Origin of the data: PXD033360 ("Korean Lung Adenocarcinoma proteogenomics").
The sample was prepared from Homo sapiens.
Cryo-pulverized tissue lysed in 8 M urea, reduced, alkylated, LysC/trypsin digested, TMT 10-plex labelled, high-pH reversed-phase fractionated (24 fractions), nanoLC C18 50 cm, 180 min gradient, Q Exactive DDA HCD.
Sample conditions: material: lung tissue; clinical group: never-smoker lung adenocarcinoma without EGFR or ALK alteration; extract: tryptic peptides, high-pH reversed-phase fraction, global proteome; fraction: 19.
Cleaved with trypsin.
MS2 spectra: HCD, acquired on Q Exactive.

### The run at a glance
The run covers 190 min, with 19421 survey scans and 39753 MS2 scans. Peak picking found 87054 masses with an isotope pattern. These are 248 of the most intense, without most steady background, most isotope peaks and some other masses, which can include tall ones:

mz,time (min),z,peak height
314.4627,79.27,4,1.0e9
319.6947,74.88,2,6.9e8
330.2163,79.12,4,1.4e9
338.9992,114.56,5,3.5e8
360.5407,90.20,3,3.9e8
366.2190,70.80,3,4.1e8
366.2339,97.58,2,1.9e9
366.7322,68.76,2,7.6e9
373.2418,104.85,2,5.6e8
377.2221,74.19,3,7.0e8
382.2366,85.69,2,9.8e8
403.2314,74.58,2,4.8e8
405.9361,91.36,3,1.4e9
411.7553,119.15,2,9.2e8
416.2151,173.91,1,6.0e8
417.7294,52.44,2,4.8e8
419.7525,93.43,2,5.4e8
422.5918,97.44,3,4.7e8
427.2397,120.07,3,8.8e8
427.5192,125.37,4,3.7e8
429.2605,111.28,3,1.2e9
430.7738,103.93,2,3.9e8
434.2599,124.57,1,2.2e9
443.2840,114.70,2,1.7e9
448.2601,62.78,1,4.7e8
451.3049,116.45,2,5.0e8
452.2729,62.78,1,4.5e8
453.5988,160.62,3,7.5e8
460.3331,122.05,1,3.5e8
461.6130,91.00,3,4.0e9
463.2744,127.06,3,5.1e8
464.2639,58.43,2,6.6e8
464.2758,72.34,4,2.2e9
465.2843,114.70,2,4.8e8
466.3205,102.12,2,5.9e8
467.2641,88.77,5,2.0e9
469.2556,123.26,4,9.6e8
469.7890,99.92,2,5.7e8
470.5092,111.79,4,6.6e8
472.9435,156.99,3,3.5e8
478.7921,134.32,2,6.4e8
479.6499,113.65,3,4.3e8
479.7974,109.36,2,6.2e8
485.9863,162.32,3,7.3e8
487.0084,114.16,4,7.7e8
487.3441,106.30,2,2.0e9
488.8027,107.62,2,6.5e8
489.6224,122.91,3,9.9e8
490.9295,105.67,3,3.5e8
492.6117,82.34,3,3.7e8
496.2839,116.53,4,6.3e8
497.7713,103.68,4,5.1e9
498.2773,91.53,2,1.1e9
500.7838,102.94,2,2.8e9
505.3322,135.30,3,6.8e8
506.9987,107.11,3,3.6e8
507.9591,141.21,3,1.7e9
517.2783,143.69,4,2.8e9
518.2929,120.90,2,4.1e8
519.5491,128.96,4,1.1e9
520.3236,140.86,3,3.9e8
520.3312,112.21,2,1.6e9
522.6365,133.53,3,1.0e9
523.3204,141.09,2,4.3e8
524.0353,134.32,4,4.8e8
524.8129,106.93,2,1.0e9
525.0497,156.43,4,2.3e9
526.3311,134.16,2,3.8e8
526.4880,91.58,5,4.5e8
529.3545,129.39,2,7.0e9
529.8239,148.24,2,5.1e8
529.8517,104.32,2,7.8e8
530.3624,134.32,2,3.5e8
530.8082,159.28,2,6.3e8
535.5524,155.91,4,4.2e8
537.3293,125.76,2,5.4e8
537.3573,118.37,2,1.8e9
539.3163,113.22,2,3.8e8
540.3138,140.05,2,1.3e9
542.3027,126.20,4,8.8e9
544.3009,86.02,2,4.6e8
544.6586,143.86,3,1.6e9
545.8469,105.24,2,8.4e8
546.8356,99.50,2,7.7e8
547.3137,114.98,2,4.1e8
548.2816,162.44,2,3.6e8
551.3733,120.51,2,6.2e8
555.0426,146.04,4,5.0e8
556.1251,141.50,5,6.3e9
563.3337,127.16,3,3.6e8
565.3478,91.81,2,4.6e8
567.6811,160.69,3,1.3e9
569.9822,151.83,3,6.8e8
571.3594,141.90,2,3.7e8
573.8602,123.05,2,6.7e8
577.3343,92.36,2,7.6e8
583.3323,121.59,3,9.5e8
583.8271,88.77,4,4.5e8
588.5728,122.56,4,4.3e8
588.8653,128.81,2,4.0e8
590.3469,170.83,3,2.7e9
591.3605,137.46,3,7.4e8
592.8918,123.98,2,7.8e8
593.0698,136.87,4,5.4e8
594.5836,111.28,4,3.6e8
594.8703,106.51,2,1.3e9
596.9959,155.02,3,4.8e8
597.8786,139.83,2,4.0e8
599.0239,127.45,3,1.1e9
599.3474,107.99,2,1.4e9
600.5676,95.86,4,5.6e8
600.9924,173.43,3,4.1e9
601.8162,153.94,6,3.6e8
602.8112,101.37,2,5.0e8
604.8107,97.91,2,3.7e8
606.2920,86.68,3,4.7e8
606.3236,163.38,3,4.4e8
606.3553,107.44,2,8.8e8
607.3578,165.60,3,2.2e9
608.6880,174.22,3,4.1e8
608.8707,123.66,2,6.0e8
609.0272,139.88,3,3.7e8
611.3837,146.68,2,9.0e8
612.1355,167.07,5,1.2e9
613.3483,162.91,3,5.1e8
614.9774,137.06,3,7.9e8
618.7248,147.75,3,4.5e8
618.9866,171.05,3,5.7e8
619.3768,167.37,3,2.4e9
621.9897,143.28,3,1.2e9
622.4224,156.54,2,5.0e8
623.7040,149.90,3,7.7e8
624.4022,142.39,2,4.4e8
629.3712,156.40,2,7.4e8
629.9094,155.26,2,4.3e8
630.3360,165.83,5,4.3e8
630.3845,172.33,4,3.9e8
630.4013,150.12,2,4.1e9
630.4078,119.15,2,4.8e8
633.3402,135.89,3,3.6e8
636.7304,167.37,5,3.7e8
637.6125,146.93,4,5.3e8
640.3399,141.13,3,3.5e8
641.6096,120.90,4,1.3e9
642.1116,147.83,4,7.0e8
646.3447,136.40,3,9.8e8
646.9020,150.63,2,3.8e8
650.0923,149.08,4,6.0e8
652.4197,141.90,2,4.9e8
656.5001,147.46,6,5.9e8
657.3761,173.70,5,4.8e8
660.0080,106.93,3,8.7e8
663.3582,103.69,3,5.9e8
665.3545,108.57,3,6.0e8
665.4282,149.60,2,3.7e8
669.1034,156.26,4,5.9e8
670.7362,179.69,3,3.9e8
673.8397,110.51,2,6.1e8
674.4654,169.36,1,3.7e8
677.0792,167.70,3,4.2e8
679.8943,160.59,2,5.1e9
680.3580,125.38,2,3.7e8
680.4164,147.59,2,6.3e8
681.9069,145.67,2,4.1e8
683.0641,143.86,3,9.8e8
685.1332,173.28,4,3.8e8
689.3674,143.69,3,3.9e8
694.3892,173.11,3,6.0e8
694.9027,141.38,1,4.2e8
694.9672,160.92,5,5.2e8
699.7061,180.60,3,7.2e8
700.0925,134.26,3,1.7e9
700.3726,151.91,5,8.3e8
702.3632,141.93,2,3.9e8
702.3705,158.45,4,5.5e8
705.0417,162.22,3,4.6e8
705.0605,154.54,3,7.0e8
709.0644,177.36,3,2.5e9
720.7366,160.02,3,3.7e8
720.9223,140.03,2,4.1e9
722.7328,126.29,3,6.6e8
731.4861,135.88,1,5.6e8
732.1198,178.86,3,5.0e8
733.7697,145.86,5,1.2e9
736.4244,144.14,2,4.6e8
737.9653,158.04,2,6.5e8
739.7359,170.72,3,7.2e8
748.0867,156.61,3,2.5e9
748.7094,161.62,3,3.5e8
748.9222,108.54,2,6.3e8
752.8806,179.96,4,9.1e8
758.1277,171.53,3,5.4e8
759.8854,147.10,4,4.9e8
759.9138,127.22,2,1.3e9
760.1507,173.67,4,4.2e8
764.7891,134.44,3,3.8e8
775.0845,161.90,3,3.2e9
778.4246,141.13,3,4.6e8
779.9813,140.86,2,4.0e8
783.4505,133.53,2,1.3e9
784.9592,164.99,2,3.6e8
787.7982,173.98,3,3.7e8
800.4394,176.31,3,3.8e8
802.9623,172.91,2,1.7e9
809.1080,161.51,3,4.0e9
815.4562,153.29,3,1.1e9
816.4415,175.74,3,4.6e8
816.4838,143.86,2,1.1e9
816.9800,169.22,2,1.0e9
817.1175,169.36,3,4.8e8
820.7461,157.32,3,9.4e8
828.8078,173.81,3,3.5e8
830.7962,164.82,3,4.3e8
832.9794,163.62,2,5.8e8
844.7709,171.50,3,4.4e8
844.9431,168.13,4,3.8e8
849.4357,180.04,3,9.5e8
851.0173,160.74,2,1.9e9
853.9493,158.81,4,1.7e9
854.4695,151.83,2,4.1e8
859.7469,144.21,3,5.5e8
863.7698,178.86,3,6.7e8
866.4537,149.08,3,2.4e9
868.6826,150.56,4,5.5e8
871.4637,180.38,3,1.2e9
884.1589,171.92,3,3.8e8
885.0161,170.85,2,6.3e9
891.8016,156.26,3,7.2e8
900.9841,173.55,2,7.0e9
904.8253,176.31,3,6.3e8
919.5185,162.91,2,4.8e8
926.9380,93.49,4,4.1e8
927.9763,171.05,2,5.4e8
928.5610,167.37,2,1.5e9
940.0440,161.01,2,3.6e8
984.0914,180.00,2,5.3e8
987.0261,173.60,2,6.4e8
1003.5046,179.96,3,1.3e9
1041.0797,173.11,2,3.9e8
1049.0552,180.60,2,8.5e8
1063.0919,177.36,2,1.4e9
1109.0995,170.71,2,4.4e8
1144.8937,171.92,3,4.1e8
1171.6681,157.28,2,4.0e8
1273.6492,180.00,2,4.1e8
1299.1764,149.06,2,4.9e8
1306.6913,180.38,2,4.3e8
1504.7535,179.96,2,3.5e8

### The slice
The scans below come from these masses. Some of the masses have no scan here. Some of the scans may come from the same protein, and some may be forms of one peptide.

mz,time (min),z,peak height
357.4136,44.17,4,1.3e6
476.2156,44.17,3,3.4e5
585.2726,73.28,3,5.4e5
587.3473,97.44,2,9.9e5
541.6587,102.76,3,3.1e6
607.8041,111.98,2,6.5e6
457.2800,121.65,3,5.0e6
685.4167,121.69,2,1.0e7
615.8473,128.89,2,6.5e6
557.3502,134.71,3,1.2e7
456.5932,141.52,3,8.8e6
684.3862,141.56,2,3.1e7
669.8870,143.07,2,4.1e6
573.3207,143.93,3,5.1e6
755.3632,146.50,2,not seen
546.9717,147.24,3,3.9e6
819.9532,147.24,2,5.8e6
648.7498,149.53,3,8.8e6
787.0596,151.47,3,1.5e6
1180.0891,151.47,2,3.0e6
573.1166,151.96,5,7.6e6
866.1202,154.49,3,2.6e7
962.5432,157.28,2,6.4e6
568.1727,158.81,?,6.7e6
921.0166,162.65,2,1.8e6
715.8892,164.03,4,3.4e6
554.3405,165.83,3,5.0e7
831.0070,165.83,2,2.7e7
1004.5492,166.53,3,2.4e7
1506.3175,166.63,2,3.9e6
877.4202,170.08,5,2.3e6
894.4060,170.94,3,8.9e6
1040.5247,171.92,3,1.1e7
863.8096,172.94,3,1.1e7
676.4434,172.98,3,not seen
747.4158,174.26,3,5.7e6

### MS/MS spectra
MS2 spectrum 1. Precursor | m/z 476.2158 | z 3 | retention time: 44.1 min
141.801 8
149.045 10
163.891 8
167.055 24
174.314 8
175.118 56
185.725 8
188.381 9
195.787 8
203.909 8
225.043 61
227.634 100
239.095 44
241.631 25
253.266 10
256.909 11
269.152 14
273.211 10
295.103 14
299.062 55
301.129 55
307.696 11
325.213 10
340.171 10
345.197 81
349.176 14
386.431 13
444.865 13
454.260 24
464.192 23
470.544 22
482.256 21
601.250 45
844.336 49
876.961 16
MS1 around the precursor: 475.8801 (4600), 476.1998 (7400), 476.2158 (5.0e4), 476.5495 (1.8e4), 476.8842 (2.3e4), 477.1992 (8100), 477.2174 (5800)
Peptide candidates:
  [+229.1629]-DHTGGEHC[+57.0215]ER, 99%
Identified fragments: y1 175.12 | b2++ 241.63 | y4++ 301.13 | b5-H2O++ 340.17 | b1 345.20 | b5++ 349.18 | a2 454.26 | y3 464.19 | prec-NH3+++ 470.54 | b2 482.26 | y4 601.25 | y7 844.34

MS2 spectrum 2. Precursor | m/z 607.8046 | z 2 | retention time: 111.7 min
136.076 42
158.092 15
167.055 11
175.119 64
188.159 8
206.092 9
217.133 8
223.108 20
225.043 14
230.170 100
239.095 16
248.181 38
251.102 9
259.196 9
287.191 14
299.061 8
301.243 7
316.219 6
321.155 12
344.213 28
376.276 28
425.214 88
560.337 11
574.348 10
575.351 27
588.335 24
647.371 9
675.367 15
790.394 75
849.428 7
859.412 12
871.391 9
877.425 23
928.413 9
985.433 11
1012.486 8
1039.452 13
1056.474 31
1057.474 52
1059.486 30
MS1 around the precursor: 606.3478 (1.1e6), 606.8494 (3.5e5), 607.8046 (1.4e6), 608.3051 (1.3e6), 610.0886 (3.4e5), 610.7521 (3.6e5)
Peptide candidates:
  [+229.1629]-GGPFSDSYR, 99%
Identified fragments: Y immonium 136.08 | y1-NH3 158.09 | y1 175.12 | internal-SY-CO 223.11 | intact tag 230.17 | internal-SY 251.10 | a1 259.20 | b1 287.19 | a2 316.22 | y2-NH3 321.16 | b2 344.21 | y3 425.21 | a4 560.34 | b4 588.34 | a5 647.37 | b5 675.37 | b6 790.39 | a7 849.43 | b7-H2O 859.41 | y7 871.39 | b7 877.43 | y8 928.41

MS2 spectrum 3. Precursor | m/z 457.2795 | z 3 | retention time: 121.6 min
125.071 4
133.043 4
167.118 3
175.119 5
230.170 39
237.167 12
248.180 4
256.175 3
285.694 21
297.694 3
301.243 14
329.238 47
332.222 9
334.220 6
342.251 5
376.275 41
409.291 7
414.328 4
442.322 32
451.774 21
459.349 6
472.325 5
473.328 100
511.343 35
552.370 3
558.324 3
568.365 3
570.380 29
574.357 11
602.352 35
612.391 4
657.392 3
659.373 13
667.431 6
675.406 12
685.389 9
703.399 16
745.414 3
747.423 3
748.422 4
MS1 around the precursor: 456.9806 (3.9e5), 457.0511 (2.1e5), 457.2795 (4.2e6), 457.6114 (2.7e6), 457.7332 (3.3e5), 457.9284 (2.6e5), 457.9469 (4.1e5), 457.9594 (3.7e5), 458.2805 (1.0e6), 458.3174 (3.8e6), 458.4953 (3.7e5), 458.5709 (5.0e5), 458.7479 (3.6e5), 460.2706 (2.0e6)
Peptide candidates:
  [+229.1629]-VLC[+57.0215]TPPPK[+229.1629], 99%
Identified fragments: C(cam) immonium 133.04 | intact tag 230.17 | y2++ 237.17 | y3++ 285.69 | a1 301.24 | b1 329.24 | y4++ 334.22 | y1 376.28 | a2 414.33 | b2 442.32 | y2 473.33 | y3-H2O 552.37 | y3 570.38 | a3 574.36 | b3 602.35 | y4 667.43 | a4 675.41 | b4-H2O 685.39 | b4 703.40

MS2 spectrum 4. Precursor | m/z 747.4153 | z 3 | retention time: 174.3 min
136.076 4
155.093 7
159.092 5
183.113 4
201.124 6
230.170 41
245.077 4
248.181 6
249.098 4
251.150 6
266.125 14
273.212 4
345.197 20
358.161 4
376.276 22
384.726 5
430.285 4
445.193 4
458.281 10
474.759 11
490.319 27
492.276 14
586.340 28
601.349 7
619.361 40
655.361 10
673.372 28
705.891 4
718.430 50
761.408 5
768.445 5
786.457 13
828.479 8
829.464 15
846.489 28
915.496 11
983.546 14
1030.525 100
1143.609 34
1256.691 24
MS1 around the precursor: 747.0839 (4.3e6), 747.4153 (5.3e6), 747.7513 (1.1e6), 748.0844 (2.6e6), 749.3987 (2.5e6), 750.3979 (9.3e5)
Peptide candidates:
  [+229.1629]-DLQSLEDILHQVENK[+229.1629] isolated at M+1, 99%
Identified fragments: internal-SL-H2O 183.11 | internal-SL 201.12 | intact tag 230.17 | internal-ED 245.08 | internal-LH 251.15 | internal-HQ 266.13 | b1 345.20 | internal-LED 358.16 | y1 376.28 | a2 430.29 | internal-SLED 445.19 | b2 458.28 | y2 490.32 | y6++ 492.28 | b3 586.34 | y3-H2O 601.35 | y3 619.36 | b4-H2O 655.36 | b4 673.37 | y4 718.43 | b11++ 761.41 | b5-H2O 768.45 | b5 786.46 | y5-H2O 828.48 | y5-NH3 829.46 | y5 846.49 | b6 915.50 | y6 983.55 | b7 1030.53 | b8 1143.61 | b9 1256.69

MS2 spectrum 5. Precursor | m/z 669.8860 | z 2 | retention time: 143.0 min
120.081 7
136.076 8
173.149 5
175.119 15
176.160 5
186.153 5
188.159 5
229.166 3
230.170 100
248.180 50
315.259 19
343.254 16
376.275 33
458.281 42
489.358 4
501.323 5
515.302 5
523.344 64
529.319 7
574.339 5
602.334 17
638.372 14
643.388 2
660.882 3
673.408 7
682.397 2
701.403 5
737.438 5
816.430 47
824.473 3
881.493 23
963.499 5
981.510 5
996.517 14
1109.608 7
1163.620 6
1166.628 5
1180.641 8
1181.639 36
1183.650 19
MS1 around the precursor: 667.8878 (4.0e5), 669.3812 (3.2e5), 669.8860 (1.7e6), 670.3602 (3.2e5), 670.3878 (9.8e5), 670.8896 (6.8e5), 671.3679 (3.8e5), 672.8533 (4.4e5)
Peptide candidates:
  [+229.1629]-LDGSVDFK[+229.1629], 99%
Identified fragments: F immonium 120.08 | intact tag 230.17 | a1 315.26 | b1 343.25 | y1 376.28 | b2 458.28 | b3 515.30 | y2 523.34 | a4 574.34 | b4 602.33 | y3 638.37 | prec-H2O++ 660.88 | a5 673.41 | b5 701.40 | y4 737.44 | b6 816.43 | y5 824.47 | y6 881.49 | b7 963.50 | y7 996.52

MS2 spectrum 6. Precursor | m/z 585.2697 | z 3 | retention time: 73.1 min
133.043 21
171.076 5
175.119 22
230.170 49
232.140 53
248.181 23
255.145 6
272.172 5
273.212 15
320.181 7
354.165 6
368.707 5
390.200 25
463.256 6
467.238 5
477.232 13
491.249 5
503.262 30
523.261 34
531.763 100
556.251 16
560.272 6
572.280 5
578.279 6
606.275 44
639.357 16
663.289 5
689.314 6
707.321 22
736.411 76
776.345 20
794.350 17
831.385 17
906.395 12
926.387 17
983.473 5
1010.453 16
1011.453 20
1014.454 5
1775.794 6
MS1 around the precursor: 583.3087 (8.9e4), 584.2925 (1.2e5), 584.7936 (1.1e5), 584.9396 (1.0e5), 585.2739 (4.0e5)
Peptide candidates:
  [+229.1629]-C[+57.0215]SETSC[+57.0215]PVM[+15.9949]AGGPR, 90%
Identified fragments: C(cam) immonium 133.04 | y1 175.12 | intact tag 230.17 | y2-NH3 255.15 | y2 272.17 | b1 390.20 | b2 477.23 | a3 578.28 | b3 606.28 | y7-CH4SO 639.36 | b4-H2O 689.31 | b4 707.32 | y8-CH4SO 736.41 | b5-H2O 776.35 | b5 794.35 | y10-CH4SO 983.47

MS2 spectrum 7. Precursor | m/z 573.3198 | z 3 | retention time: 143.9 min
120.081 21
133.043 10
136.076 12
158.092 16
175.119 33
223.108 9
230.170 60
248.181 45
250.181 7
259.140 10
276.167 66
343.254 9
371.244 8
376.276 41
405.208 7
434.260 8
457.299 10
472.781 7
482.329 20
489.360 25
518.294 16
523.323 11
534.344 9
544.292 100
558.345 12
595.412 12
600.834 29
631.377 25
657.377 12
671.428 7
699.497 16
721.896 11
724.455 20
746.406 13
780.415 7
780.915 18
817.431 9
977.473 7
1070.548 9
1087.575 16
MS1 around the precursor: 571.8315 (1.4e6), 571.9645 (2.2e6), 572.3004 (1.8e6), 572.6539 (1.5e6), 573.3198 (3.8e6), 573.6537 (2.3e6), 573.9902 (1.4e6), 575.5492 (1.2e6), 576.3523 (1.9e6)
Peptide candidates:
  [+229.1629]-LRLEC[+57.0215]ADLLETR, 99%
Identified fragments: C(cam) immonium 133.04 | y1-NH3 158.09 | y1 175.12 | intact tag 230.17 | b2++ 250.18 | y2-NH3 259.14 | y2 276.17 | b1 343.25 | b4++ 371.24 | y3 405.21 | b2-NH3 482.33 | y4 518.29 | b7++ 544.29 | b3-NH3 595.41 | b8++ 600.83 | y5 631.38 | b9++ 657.38 | b10++ 721.90 | b4-NH3 724.46 | y6 746.41 | y8 977.47 | b7-NH3 1070.55 | b7 1087.58

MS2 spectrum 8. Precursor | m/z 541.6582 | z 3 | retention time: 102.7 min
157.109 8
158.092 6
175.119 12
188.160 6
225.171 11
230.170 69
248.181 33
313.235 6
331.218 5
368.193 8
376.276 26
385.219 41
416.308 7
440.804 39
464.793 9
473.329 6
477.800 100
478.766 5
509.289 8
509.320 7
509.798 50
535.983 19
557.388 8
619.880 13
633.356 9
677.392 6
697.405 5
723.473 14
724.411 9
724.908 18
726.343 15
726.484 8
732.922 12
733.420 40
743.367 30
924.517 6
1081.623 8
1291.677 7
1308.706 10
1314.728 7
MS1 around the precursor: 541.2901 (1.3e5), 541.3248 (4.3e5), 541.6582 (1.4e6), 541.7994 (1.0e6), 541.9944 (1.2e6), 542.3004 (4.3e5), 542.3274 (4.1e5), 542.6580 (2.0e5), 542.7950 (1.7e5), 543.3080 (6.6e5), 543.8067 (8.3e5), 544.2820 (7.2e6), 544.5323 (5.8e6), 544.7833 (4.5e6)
Peptide candidates:
  RLDGSVDFK[+229.1629]K[+229.1629], 75%
Identified fragments: intact tag 230.17 | b3-NH3 368.19 | y1 376.28 | b3 385.22 | y3++ 440.80 | prec-NH3+++ 535.98 | y7++ 619.88 | y8++ 677.39 | b7-NH3 726.34 | b7 743.37

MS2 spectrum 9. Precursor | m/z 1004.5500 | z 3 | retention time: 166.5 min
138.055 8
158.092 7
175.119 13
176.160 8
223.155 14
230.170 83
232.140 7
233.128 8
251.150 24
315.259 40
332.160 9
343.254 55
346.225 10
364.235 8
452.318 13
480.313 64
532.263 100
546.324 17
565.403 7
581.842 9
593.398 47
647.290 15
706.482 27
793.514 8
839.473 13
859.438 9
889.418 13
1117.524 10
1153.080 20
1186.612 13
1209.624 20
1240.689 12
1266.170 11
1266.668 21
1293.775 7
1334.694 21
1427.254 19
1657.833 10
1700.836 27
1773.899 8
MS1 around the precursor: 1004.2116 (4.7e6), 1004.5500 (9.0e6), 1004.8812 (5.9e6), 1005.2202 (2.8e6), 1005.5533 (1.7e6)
Peptide candidates:
  [+229.1629]-IHLISTQSAIPYALRVELEDWNGR isolated at M+1, 99%
Identified fragments: y1-NH3 158.09 | y1 175.12 | internal-HL-CO 223.16 | intact tag 230.17 | y2 232.14 | internal-HL 251.15 | a1 315.26 | internal-PYA 332.16 | b1 343.25 | internal-HLI 364.24 | a2 452.32 | b2 480.31 | y4 532.26 | b8-H2O++ 546.32 | a3 565.40 | b9-H2O++ 581.84 | b3 593.40 | y5 647.29 | b4 706.48 | b5 793.51 | y14++ 859.44 | y7 889.42 | y9 1117.52 | y20++ 1153.08 | y21++ 1209.62 | y22++ 1266.17 | y22++ M+1 1266.67 | b10 1293.78 | y23++ 1334.69 | y14-NH3 1700.84

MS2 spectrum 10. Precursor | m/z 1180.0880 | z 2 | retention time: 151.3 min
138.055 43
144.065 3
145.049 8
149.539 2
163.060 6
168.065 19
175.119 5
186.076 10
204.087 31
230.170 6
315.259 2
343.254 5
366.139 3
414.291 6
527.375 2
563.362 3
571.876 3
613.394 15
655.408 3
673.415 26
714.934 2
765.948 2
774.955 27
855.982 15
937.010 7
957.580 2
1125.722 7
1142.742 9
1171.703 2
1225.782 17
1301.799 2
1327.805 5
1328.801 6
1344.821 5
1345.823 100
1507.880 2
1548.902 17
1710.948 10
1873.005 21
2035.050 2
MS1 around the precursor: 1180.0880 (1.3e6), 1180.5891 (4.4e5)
Peptide candidates:
  [+229.1629]-LALN[+1216.4229]LTLR, 90%
Identified fragments: HexNAc fragment 138.06 | HexNAc fragment 144.07 | HexNAc-2H2O 168.07 | y1 175.12 | HexNAc-H2O 186.08 | HexNAc 204.09 | intact tag 230.17 | a1 315.26 | b1 343.25 | HexHexNAc 366.14 | b2 414.29 | b3 527.38 | Y0++ 571.88 | Y1++ 673.42 | Y2++ 774.96 | Y3++ 855.98 | Y4++ 937.01 | Y0 1142.74 | Y1 1345.82 | Y2 1548.90 | Y3 1710.95 | Y4 1873.01 | Y5 2035.05

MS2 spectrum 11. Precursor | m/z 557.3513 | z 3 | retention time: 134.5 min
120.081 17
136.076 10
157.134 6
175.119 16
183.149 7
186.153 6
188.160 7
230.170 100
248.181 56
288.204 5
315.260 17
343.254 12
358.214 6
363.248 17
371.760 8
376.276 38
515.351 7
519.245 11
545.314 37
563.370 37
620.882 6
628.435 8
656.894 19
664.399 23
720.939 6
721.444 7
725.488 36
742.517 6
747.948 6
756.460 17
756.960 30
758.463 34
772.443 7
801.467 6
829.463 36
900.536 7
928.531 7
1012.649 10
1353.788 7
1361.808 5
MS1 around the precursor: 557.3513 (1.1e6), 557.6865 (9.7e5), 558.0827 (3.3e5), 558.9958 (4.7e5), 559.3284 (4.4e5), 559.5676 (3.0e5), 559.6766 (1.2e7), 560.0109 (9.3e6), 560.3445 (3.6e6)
Peptide candidates:
  [+229.1629]-ISDLGGGVPLRK[+229.1629], 99%
Identified fragments: intact tag 230.17 | a1 315.26 | b1 343.25 | y4-NH3++ 363.25 | y4++ 371.76 | y1 376.28 | y2-NH3 515.35 | b3 545.31 | y9++ 563.37 | y10++ 620.88 | y3-NH3 628.44 | y11++ 664.40 | y4-NH3 725.49 | y4 742.52 | b6 772.44 | a7 801.47 | b7 829.46 | a8 900.54 | b8 928.53 | y8 1012.65

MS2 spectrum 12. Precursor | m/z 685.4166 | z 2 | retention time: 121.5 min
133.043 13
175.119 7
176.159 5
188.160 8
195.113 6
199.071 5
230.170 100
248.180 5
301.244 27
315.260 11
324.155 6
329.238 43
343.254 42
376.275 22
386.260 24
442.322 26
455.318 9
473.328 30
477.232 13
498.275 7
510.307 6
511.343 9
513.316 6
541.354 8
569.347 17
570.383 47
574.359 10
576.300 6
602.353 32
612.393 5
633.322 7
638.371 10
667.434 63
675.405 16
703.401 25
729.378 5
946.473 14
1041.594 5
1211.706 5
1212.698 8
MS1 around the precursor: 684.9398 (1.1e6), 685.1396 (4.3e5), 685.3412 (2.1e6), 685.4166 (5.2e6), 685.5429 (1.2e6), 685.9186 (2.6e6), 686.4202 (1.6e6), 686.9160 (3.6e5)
The same neutral mass as scan 3, in a different charge state and at about the same time. The peaks in common include scan 3's b1, b2, b3, b4, y1, y2, y3 and y4.
Peptide candidates:
  [+229.1629]-VLC[+57.0215]TPPPK[+229.1629], 99%
Identified fragments: C(cam) immonium 133.04 | internal-PP 195.11 | intact tag 230.17 | a1 301.24 | b1 329.24 | y1 376.28 | b2 442.32 | y2-H2O 455.32 | y2 473.33 | y3 570.38 | a3 574.36 | b3 602.35 | y4 667.43 | a4 675.41 | b4 703.40 | y7 1041.59

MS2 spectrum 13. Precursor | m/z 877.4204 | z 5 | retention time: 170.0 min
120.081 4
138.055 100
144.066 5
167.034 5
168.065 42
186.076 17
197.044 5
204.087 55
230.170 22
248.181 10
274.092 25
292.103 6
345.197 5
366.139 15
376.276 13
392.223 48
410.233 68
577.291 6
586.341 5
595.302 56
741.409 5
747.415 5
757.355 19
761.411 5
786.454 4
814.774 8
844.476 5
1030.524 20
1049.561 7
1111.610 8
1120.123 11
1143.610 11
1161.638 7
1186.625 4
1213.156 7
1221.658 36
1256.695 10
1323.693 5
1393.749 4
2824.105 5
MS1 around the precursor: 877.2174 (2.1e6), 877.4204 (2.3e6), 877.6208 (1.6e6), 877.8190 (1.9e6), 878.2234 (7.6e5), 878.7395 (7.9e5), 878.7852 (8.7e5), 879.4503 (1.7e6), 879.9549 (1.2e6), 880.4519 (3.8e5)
Peptide candidates:
  [+229.1629]-DLQSLEDILHQVENK[+229.1629] plus an N-glycan near 2143 Da; its composition is open, taking the precursor as the M+1 isotope peak, 90%
Identified fragments: HexNAc fragment 138.06 | HexNAc fragment 144.07 | HexNAc-2H2O 168.07 | HexNAc-H2O 186.08 | HexNAc 204.09 | intact tag 230.17 | b1 345.20 | HexHexNAc 366.14 | y1 376.28 | b3 586.34 | b11++ 761.41 | b5 786.45 | Y1+++ 814.77 | b7 1030.52 | Y0++ 1120.12 | b8 1143.61 | Y1++ 1221.66 | b9 1256.70 | b10 1393.75

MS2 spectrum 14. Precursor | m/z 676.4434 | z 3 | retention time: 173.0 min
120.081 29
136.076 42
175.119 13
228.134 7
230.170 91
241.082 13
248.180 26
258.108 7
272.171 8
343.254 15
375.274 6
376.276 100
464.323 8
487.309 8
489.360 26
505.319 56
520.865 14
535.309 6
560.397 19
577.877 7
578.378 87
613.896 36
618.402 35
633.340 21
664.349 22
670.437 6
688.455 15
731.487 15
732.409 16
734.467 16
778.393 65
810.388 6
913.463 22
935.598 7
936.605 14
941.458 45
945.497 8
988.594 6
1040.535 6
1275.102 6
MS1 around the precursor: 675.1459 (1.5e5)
Peptide candidates:
  [+229.1629]-LQK[+229.1629]VLDALQAIK[+229.1629], 99%
Identified fragments: intact tag 230.17 | b1 343.25 | y1 376.28 | b4++ 464.32 | y2 489.36 | b5++ 520.87 | y3 560.40 | b6++ 578.38 | b7++ 613.90 | b8++ 670.44 | y4 688.46 | b9++ 734.47
Likely co-fragmented peptide: [+229.1629]-TFGENYVQELLEK[+229.1629] (3+, m/z 676.71): y2 505.32 | b3 535.31 | y3 618.40 | b4 664.35 | y4 731.49 | b5 778.39 | b6 941.46

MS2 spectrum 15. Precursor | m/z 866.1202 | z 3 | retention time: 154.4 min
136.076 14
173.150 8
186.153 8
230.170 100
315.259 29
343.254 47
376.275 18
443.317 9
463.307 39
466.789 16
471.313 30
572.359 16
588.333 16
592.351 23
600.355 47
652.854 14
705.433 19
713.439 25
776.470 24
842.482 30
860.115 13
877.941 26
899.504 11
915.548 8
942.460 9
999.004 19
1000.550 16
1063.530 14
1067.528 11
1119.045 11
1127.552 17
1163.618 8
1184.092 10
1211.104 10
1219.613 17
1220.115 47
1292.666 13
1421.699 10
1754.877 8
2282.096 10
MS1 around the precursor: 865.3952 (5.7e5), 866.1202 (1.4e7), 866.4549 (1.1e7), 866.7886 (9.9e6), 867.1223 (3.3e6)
Peptide candidates:
  [+229.1629]-LQELEGTYEENERALESK[+229.1629], 99%
Identified fragments: Y immonium 136.08 | intact tag 230.17 | a1 315.26 | b1 343.25 | y1 376.28 | a2 443.32 | y2 463.31 | y6++ 466.79 | b2 471.31 | a3 572.36 | y8++ 588.33 | y3 592.35 | b3 600.36 | y9++ 652.85 | y4 705.43 | b4 713.44 | y5 776.47 | b5 842.48 | prec-H2O+++ 860.12 | y13++ 877.94 | b6 899.50 | y6-NH3 915.55 | y14++ 942.46 | y15++ 999.00 | b7 1000.55 | y16++ 1063.53 | b16++ 1067.53 | y17-NH3++ 1119.05 | y17++ 1127.55 | b8 1163.62 | b9 1292.67 | b10 1421.70 | y13 1754.88

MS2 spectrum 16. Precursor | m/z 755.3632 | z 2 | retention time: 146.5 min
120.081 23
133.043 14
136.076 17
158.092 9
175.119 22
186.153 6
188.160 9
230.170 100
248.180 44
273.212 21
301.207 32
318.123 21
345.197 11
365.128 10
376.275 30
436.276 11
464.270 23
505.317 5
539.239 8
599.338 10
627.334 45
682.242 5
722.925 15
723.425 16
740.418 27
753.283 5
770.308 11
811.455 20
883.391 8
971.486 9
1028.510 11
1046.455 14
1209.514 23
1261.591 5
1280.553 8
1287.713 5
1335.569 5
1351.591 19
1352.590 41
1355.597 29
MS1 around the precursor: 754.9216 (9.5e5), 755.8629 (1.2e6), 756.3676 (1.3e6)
Peptide candidates:
  [+229.1629]-AYYLAC[+57.0215]GFC[+57.0215]R, 99%
Identified fragments: F immonium 120.08 | C(cam) immonium 133.04 | Y immonium 136.08 | y1-NH3 158.09 | y1 175.12 | intact tag 230.17 | a1 273.21 | b1 301.21 | y2-NH3 318.12 | internal-C[+57.0215]GF 365.13 | a2 436.28 | b2 464.27 | y4 539.24 | a3 599.34 | b3 627.33 | y5-NH3 682.24 | b4 740.42 | y6-NH3 753.28 | y6 770.31 | b5 811.46 | y7 883.39 | b6 971.49 | b7 1028.51 | y8 1046.46 | y9 1209.51

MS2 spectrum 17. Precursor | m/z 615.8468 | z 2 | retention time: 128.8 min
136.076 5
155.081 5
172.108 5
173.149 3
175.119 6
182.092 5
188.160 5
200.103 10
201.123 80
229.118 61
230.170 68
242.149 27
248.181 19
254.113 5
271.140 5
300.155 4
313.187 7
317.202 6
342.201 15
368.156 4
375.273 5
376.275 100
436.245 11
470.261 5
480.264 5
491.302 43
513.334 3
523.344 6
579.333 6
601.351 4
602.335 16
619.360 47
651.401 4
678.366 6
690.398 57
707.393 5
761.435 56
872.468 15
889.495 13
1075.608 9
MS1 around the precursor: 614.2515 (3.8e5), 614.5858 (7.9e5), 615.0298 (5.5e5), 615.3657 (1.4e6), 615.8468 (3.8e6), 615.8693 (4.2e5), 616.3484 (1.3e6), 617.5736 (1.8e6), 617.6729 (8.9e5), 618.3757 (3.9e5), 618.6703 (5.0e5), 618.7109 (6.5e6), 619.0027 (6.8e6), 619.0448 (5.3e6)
Peptide candidates:
  DLLQAAQDK[+229.1629], 99%
Identified fragments: internal-QA-CO 172.11 | internal-QA 200.10 | a2 201.12 | b2 229.12 | intact tag 230.17 | internal-LQ 242.15 | internal-QAA 271.14 | internal-LQA 313.19 | b3 342.20 | y1 376.28 | y6-H2O++ 436.25 | b4 470.26 | y2 491.30 | y3-H2O 601.35 | y3-NH3 602.34 | y3 619.36 | y4 690.40 | y5 761.44 | y6-NH3 872.47 | y6 889.50

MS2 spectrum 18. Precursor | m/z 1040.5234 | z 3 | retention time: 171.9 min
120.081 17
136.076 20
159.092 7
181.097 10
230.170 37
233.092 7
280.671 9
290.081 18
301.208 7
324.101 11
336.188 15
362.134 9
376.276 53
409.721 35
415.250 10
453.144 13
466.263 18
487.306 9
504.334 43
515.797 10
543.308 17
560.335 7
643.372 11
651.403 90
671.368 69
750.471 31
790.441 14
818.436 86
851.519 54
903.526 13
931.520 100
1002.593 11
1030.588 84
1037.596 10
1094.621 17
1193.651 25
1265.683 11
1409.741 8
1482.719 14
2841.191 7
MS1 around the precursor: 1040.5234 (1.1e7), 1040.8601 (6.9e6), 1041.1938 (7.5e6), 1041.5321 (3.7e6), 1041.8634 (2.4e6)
Peptide candidates:
  [+229.1629]-ANQQFLVYC[+57.0215]EIDGSGNGWTVFQK[+229.1629], 99%
Identified fragments: F immonium 120.08 | Y immonium 136.08 | W immonium 159.09 | intact tag 230.17 | internal-C[+57.0215]E 290.08 | b1 301.21 | internal-YC[+57.0215] 324.10 | y1 376.28 | b2 415.25 | internal-YC[+57.0215]E 453.14 | y2-NH3 487.31 | y2 504.33 | b3 543.31 | a4 643.37 | y3 651.40 | b4 671.37 | y4 750.47 | a5 790.44 | b5 818.44 | y5 851.52 | a6 903.53 | b6 931.52 | a7 1002.59 | b7 1030.59 | y6 1037.60 | y7 1094.62 | b8 1193.65 | y9 1265.68 | y11 1409.74 | b10 1482.72

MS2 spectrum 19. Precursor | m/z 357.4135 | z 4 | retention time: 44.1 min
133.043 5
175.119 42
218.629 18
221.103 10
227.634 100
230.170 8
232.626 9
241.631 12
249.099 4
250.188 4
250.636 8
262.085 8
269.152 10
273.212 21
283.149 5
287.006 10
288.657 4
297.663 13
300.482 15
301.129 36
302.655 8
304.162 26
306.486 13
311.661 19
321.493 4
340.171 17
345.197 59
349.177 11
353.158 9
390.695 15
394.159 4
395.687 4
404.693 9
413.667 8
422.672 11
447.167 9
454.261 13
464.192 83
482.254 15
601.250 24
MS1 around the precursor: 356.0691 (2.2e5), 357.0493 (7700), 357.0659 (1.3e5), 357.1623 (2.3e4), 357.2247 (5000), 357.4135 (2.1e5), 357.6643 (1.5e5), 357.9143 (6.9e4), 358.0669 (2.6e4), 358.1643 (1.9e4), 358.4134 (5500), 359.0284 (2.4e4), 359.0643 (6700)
Same neutral mass as scan 1, at another charge and at about the same time. The peaks in common include that scan's b1, b2, b2++, b5++, y1, y3, y4 and y4++.
Peptide candidates:
  [+229.1629]-DHTGGEHC[+57.0215]ER, 99%
Identified fragments: C(cam) immonium 133.04 | y1 175.12 | intact tag 230.17 | b2-H2O++ 232.63 | b2++ 241.63 | b3-H2O++ 283.15 | y4++ 301.13 | y2 304.16 | b4-H2O++ 311.66 | b5-H2O++ 340.17 | b1 345.20 | b5++ 349.18 | prec-NH3++++ 353.16 | y6++ 394.16 | b6-H2O++ 404.69 | y7-H2O++ 413.67 | y7++ 422.67 | y3-NH3 447.17 | a2 454.26 | y3 464.19 | b2 482.25 | y4 601.25

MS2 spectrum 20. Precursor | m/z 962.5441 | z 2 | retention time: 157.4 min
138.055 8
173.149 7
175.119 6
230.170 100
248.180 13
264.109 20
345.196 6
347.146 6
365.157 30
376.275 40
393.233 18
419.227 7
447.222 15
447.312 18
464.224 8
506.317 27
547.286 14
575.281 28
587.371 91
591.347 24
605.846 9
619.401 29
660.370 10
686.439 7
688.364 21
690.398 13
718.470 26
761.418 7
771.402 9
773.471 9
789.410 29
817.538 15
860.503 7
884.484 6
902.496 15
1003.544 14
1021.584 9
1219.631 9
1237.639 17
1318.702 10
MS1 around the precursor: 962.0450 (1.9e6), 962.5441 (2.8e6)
Peptide candidates:
  [+229.1629]-GC[+57.0215]QLTITFSVPNK[+229.1629] isolated at M+1, 99%
Identified fragments: intact tag 230.17 | y1 376.28 | a2 419.23 | b2 447.22 | a3 547.29 | b3 575.28 | y3 587.37 | a4 660.37 | y4 686.44 | b4 688.36 | a5 761.42 | b5-H2O 771.40 | y5 773.47 | b5 789.41 | b6-H2O 884.48 | b6 902.50 | b7 1003.54 | y7 1021.58 | b9-H2O 1219.63 | b9 1237.64 | b10-H2O 1318.70

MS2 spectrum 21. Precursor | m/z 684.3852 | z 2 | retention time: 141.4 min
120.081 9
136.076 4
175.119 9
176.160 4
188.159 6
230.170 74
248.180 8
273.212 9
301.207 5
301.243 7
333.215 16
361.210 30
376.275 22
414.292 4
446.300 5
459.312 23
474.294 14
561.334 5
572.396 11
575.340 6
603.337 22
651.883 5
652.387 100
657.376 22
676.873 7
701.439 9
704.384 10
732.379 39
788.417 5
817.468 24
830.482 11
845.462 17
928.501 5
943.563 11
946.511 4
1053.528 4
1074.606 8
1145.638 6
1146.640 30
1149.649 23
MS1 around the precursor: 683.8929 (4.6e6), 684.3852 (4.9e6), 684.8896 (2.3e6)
Peptide candidates:
  [+229.1629]-MLEEIM[+15.9949]K[+229.1629], 99%
Identified fragments: intact tag 230.17 | a1 333.22 | b1 361.21 | y1 376.28 | a2 446.30 | y2-CH4SO 459.31 | b2 474.29 | y3-CH4SO 572.40 | a3 575.34 | b3 603.34 | prec-CH4SO++ 652.39 | y4-CH4SO 701.44 | a4 704.38 | b4 732.38 | a5 817.47 | y5-CH4SO 830.48 | b5 845.46 | b6-CH4SO 928.50 | y6-CH4SO 943.56

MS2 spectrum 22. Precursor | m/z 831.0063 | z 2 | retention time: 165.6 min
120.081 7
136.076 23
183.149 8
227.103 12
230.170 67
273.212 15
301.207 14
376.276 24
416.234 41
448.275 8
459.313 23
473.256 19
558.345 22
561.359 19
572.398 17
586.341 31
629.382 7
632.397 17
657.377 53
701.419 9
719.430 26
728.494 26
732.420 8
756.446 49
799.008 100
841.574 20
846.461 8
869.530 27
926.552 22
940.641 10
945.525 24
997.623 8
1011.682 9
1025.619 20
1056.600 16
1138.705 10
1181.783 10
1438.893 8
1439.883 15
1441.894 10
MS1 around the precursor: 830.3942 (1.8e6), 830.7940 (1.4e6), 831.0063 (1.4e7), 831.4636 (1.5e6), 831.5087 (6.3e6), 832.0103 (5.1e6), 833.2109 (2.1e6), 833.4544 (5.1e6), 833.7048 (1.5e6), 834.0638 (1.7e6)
Peptide candidates:
  [+229.1629]-ADGLAVIGVLM[+15.9949]K[+229.1629], 99%
Identified fragments: intact tag 230.17 | a1 273.21 | b1 301.21 | y1 376.28 | b2 416.23 | y2-CH4SO 459.31 | b3 473.26 | a4 558.35 | y3-CH4SO 572.40 | b4 586.34 | a5 629.38 | b5 657.38 | b6 756.45 | prec-CH4SO++ 799.01 | y6-CH4SO 841.57 | b7 869.53 | b8 926.55 | y7-CH4SO 940.64 | a9 997.62 | y8-CH4SO 1011.68 | b9 1025.62 | b10 1138.71 | y10-CH4SO 1181.78
Likely co-fragmented peptide: [+229.1629]-AFLASPEYVNLPINGNGK[+229.1629]Q (3+, m/z 830.80): b2 448.28 | b3 561.36 | b4 632.40 | b5 719.43 | y5 732.42 | y6 846.46 | b7 945.53 | y8 1056.60

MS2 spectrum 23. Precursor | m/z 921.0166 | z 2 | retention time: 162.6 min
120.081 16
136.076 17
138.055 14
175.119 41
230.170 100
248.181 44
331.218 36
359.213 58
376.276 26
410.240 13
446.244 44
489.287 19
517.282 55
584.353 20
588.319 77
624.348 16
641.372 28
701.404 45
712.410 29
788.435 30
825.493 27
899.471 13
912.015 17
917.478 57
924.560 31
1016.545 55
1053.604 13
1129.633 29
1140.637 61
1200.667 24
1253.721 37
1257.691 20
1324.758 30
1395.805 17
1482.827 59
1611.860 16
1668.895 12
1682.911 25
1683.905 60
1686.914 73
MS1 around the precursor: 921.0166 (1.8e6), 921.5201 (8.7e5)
Peptide candidates:
  [+229.1629]-ESAALSEVLAGPLAQR, 99%
Identified fragments: y1 175.12 | intact tag 230.17 | a1 331.22 | b1 359.21 | internal-PLAQ 410.24 | b2 446.24 | a3 489.29 | b3 517.28 | y5 584.35 | b4 588.32 | y6-NH3 624.35 | y6 641.37 | b5 701.40 | y7 712.41 | b6 788.44 | y8 825.49 | b7-H2O 899.47 | prec-H2O++ 912.02 | b7 917.48 | y9 924.56 | b8 1016.55 | y10 1053.60 | b9 1129.63 | y11 1140.64 | b10 1200.67 | y12 1253.72 | b11 1257.69 | y13 1324.76 | y14 1395.81 | y15 1482.83

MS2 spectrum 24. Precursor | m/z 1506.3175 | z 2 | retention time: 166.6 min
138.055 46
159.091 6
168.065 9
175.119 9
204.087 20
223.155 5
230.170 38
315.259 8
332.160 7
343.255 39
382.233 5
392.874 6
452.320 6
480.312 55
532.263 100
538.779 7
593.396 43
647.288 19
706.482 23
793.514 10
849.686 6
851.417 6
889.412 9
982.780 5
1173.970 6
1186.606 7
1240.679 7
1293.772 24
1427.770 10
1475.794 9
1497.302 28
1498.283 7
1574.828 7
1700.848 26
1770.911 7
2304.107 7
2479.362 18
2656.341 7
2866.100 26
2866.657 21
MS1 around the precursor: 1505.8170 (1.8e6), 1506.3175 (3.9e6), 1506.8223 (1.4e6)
Peptide candidates:
  [+229.1629]-IHLISTQSAIPYALRVELEDWNGR isolated at M+1, 90%
Identified fragments: W immonium 159.09 | y1 175.12 | intact tag 230.17 | a1 315.26 | internal-PYA 332.16 | b1 343.26 | a2 452.32 | b2 480.31 | y4 532.26 | b3 593.40 | y5 647.29 | b4 706.48 | b5 793.51 | y7 889.41 | b10 1293.77 | prec-NH3++ 1497.30 | y14-NH3 1700.85 | b20 2479.36

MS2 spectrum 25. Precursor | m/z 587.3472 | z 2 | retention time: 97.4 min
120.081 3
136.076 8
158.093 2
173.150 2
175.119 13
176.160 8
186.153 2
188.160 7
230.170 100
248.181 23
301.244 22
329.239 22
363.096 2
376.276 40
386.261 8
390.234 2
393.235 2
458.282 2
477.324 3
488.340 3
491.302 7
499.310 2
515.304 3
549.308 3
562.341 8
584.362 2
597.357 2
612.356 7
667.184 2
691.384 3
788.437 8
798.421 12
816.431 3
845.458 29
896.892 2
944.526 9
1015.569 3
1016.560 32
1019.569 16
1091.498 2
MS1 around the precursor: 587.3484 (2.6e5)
Peptide candidates:
  [+229.1629]-VGPEADK[+229.1629], 99%
Identified fragments: intact tag 230.17 | a1 301.24 | b1 329.24 | y1 376.28 | b2 386.26 | y2 491.30 | y3 562.34 | a4 584.36 | b4 612.36 | y4 691.38 | y5 788.44 | b6 798.42 | y6 845.46

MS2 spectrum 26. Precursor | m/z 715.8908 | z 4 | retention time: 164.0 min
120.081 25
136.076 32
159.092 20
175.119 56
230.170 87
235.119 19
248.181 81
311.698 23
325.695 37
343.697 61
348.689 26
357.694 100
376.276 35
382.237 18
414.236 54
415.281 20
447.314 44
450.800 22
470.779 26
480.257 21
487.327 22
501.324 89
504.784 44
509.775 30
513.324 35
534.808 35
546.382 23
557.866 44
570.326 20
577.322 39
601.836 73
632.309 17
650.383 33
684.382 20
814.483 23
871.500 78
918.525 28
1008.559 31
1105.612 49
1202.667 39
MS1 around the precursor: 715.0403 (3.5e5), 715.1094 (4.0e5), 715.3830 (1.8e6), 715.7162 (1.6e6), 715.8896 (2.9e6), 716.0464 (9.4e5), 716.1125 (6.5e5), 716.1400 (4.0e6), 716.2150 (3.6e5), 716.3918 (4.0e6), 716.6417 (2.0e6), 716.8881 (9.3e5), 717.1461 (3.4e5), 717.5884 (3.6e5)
Peptide candidates:
  [+229.1629]-M[+15.9949]LSHLLQALDYGAPPHGGIALGLDR, 99%
Identified fragments: Y immonium 136.08 | y1 175.12 | intact tag 230.17 | internal-PH 235.12 | b4-H2O++ 348.69 | b4++ 357.69 | b5++ 414.24 | b6++ 470.78 | y10++ 504.78 | b3-CH4SO 513.32 | b7++ 534.81 | b8++ 570.33 | b3 577.32 | y12++ 601.84 | b4-CH4SO 650.38 | b10++ 684.38 | y8 814.48 | y9 871.50 | y10 1008.56 | y11 1105.61 | y12 1202.67

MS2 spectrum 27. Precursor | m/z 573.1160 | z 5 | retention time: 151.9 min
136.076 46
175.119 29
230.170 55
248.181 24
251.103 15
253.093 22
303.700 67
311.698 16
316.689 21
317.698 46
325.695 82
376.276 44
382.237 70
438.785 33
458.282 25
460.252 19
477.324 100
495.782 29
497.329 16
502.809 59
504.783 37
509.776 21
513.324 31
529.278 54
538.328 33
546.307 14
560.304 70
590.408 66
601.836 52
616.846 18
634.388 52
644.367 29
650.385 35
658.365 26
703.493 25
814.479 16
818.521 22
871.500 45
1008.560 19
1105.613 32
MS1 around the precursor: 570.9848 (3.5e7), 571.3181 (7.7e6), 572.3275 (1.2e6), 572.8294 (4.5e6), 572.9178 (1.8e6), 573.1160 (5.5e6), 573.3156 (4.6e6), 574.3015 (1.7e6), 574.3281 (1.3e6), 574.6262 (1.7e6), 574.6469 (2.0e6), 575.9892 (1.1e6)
Peptide candidates:
  [+229.1629]-M[+15.9949]LSHLLQALDYGAPPHGGIALGLDR isolated at M+1, 90%
Identified fragments: Y immonium 136.08 | y1 175.12 | intact tag 230.17 | y4 460.25 | y10-H2O++ 495.78 | y10++ 504.78 | b3-CH4SO 513.32 | y12++ 601.84 | b4-CH4SO 650.39 | y8 814.48 | y9 871.50 | y10 1008.56 | y11 1105.61

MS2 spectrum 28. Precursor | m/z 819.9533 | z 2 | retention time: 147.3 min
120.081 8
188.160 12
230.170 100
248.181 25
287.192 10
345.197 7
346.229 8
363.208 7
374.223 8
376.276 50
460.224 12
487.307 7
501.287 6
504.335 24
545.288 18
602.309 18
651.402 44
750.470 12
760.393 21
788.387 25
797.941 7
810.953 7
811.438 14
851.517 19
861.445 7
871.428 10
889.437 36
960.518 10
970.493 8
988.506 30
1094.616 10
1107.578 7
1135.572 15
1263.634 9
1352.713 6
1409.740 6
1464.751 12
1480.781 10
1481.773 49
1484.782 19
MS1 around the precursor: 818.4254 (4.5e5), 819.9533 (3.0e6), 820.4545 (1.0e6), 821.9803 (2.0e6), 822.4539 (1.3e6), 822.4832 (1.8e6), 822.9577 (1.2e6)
Relative to scan 18, the neutral mass is about 1480.66 Da lighter. Recurring here: scan 18's y1, y2, y3, y4, y5 and y7.
Peptide candidates:
  [+229.1629]-GSGNGWTVFQK[+229.1629], 99%
Identified fragments: F immonium 120.08 | intact tag 230.17 | b1 287.19 | a2 346.23 | b2 374.22 | y1 376.28 | y2-NH3 487.31 | y2 504.34 | b4 545.29 | b5 602.31 | y3 651.40 | y4 750.47 | a6 760.39 | b6 788.39 | prec-H2O++ 810.95 | prec-NH3++ 811.44 | y5 851.52 | a7 861.45 | b7-H2O 871.43 | b7 889.44 | b8-H2O 970.49 | b8 988.51 | y7 1094.62 | a9 1107.58 | b9 1135.57 | b10 1263.63 | y10 1352.71

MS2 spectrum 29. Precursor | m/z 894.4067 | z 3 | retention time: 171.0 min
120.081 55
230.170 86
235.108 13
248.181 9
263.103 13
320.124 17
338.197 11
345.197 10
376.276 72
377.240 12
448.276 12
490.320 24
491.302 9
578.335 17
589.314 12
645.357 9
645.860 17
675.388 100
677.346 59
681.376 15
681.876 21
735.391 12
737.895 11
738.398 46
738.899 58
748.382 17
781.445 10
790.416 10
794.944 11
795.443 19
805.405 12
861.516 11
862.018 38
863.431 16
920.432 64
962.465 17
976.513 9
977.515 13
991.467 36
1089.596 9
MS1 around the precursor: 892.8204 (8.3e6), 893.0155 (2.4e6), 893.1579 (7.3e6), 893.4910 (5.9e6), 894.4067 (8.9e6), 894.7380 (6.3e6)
Peptide candidates:
  [+229.1629]-FAGGDAGDAFDGFDFGDDPSDK[+229.1629], 99%
Identified fragments: F immonium 120.08 | intact tag 230.17 | internal-FD-CO 235.11 | internal-FD 263.10 | internal-FDG 320.12 | y4++ 338.20 | y1 376.28 | b1 377.24 | b2 448.28 | y2 491.30 | y3 578.34 | y4 675.39 | b5 677.35 | b6 748.38 | y5 790.42 | b7 805.41 | b8 920.43 | y7 962.47 | b9 991.47

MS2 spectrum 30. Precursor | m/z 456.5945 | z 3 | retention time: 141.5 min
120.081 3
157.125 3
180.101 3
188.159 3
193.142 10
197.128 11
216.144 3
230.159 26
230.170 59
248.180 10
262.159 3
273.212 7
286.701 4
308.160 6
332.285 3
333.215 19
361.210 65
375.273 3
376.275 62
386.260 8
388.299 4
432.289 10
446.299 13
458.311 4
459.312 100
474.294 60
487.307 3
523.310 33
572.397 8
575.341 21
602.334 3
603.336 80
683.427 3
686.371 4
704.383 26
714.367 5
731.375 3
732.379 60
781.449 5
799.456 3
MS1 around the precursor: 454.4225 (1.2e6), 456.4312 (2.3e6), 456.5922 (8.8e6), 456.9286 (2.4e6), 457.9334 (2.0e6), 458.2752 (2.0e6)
The same neutral mass as scan 21, in a different charge state and at about the same time. The peaks in common include scan 21's b1, b2, b3, b4 and y1.
Peptide candidates:
  [+229.1629]-MLEEIM[+15.9949]K[+229.1629], 99%
Identified fragments: y2-CH4SO++ 230.16 | intact tag 230.17 | y2++ 262.16 | a1 333.22 | b1 361.21 | y1 376.28 | a2 446.30 | y2-CH4SO 459.31 | b2 474.29 | y2 523.31 | y3-CH4SO 572.40 | a3 575.34 | b3 603.34 | a4 704.38 | b4-H2O 714.37 | b4 732.38

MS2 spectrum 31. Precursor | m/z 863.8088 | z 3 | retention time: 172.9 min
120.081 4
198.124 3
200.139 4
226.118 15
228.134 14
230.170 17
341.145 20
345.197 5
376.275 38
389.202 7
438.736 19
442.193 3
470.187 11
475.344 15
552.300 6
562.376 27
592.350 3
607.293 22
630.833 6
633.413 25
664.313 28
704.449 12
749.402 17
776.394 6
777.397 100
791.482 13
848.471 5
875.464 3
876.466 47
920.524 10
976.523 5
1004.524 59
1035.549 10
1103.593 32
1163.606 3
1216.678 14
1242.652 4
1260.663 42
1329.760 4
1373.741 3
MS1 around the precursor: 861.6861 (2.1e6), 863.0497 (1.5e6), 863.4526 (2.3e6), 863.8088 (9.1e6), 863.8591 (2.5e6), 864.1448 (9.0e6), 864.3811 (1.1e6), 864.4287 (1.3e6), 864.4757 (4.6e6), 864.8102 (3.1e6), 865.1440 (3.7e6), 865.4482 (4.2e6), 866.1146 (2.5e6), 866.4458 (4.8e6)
Peptide candidates:
  [+229.1629]-DFDGLVQVIIPQDESAASVK[+229.1629], 99%
Identified fragments: F immonium 120.08 | internal-PQ-CO 198.12 | internal-VQ-CO 200.14 | internal-PQ 226.12 | internal-VQ 228.13 | intact tag 230.17 | internal-PQD 341.15 | b1 345.20 | y1 376.28 | internal-PQDE 470.19 | y2 475.34 | y3 562.38 | b3 607.29 | y10++ 630.83 | y4 633.41 | b4 664.31 | y5 704.45 | a5 749.40 | b5 777.40 | y6 791.48 | y14-H2O++ 848.47 | b6 876.47 | y7 920.52 | a7 976.52 | b7 1004.52 | y8 1035.55 | b8 1103.59 | y9 1163.61 | b9 1216.68 | y10-H2O 1242.65 | y10 1260.66 | b10 1329.76 | y11 1373.74

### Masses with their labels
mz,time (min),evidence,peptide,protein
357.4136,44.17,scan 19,[+229.1629]-DHTGGEHC[+57.0215]ER,LAMB2
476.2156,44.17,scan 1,[+229.1629]-DHTGGEHC[+57.0215]ER,LAMB2
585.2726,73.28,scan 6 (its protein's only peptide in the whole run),[+229.1629]-C[+57.0215]SETSC[+57.0215]PVM[+15.9949]AGGPR,MOB3C (rests on one peptide)
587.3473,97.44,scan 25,[+229.1629]-VGPEADK[+229.1629],FGG
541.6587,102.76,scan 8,RLDGSVDFK[+229.1629]K[+229.1629] (uncertain),"FGG, if the peptide is right"
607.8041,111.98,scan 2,[+229.1629]-GGPFSDSYR,CA1
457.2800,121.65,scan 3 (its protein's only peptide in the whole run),[+229.1629]-VLC[+57.0215]TPPPK[+229.1629],CD46 (rests on one peptide)
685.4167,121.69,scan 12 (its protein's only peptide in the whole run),[+229.1629]-VLC[+57.0215]TPPPK[+229.1629],CD46 (rests on one peptide)
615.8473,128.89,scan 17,DLLQAAQDK[+229.1629],LAMB2
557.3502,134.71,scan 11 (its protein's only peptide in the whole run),[+229.1629]-ISDLGGGVPLRK[+229.1629],PDK3 (rests on one peptide)
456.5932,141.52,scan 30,[+229.1629]-MLEEIM[+15.9949]K[+229.1629],FGG
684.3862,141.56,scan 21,[+229.1629]-MLEEIM[+15.9949]K[+229.1629],FGG
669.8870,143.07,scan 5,[+229.1629]-LDGSVDFK[+229.1629],FGG
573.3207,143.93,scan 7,[+229.1629]-LRLEC[+57.0215]ADLLETR,DARS2
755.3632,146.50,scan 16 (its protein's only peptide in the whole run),[+229.1629]-AYYLAC[+57.0215]GFC[+57.0215]R,DCTN4 (rests on one peptide)
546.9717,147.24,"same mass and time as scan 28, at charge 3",[+229.1629]-GSGNGWTVFQK[+229.1629],FGG
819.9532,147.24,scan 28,[+229.1629]-GSGNGWTVFQK[+229.1629],FGG
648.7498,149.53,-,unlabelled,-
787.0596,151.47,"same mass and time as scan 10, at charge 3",[+229.1629]-LALN[+1216.4229]LTLR,LAMB2
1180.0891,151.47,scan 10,[+229.1629]-LALN[+1216.4229]LTLR,LAMB2
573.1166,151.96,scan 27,[+229.1629]-M[+15.9949]LSHLLQALDYGAPPHGGIALGLDR isolated at M+1,DARS2
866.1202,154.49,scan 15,[+229.1629]-LQELEGTYEENERALESK[+229.1629],LAMB2
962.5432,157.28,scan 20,[+229.1629]-GC[+57.0215]QLTITFSVPNK[+229.1629] isolated at M+1,KYNU
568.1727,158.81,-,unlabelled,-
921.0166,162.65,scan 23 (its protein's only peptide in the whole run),[+229.1629]-ESAALSEVLAGPLAQR,ARHGAP4 (rests on one peptide)
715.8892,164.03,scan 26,[+229.1629]-M[+15.9949]LSHLLQALDYGAPPHGGIALGLDR,DARS2
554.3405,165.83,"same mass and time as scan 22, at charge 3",[+229.1629]-ADGLAVIGVLM[+15.9949]K[+229.1629],CA1
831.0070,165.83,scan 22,[+229.1629]-ADGLAVIGVLM[+15.9949]K[+229.1629],CA1
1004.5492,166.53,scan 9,[+229.1629]-IHLISTQSAIPYALRVELEDWNGR isolated at M+1,FGG
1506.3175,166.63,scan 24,[+229.1629]-IHLISTQSAIPYALRVELEDWNGR isolated at M+1,FGG
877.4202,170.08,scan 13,"[+229.1629]-DLQSLEDILHQVENK[+229.1629], glycosylated (about 2143 Da of glycan, composition uncertain), taking the precursor as the M+1 isotope peak",FGG
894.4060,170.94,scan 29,[+229.1629]-FAGGDAGDAFDGFDFGDDPSDK[+229.1629],FGG
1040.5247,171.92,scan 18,[+229.1629]-ANQQFLVYC[+57.0215]EIDGSGNGWTVFQK[+229.1629],FGG
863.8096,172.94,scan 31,[+229.1629]-DFDGLVQVIIPQDESAASVK[+229.1629],DARS2
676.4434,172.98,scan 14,[+229.1629]-LQK[+229.1629]VLDALQAIK[+229.1629],CA1
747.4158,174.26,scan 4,[+229.1629]-DLQSLEDILHQVENK[+229.1629] isolated at M+1,FGG

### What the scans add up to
- Scans 1, 10, 15, 17 and 19: 4 peptides of Laminin subunit beta-2 (LAMB2, P55268). These scans cover residues 898-907, 1305-1312, 1740-1748 and 1752-1769 of its 1798 residues.
- Scans 2, 14 and 22: 3 peptides of Carbonic anhydrase 1 (CA1, P00915). These scans cover residues 82-90, 139-150 and 158-169 of its 261 residues.
- Scans 4, 5, 9, 13, 18, 21, 24, 25, 28, 29 and 30: 8 peptides of Fibrinogen gamma chain (FGG, P02679). These scans cover residues 65-79, 115-121, 200-222, 224-231, 259-282, 293-299 and 307-328 of its 453 residues. Scan 8 may belong here too.
- Scans 7, 26, 27 and 31: 3 peptides of Aspartate--tRNA ligase, mitochondrial (DARS2, Q6PI48). These scans cover residues 85-104, 455-466 and 563-587 of its 645 residues.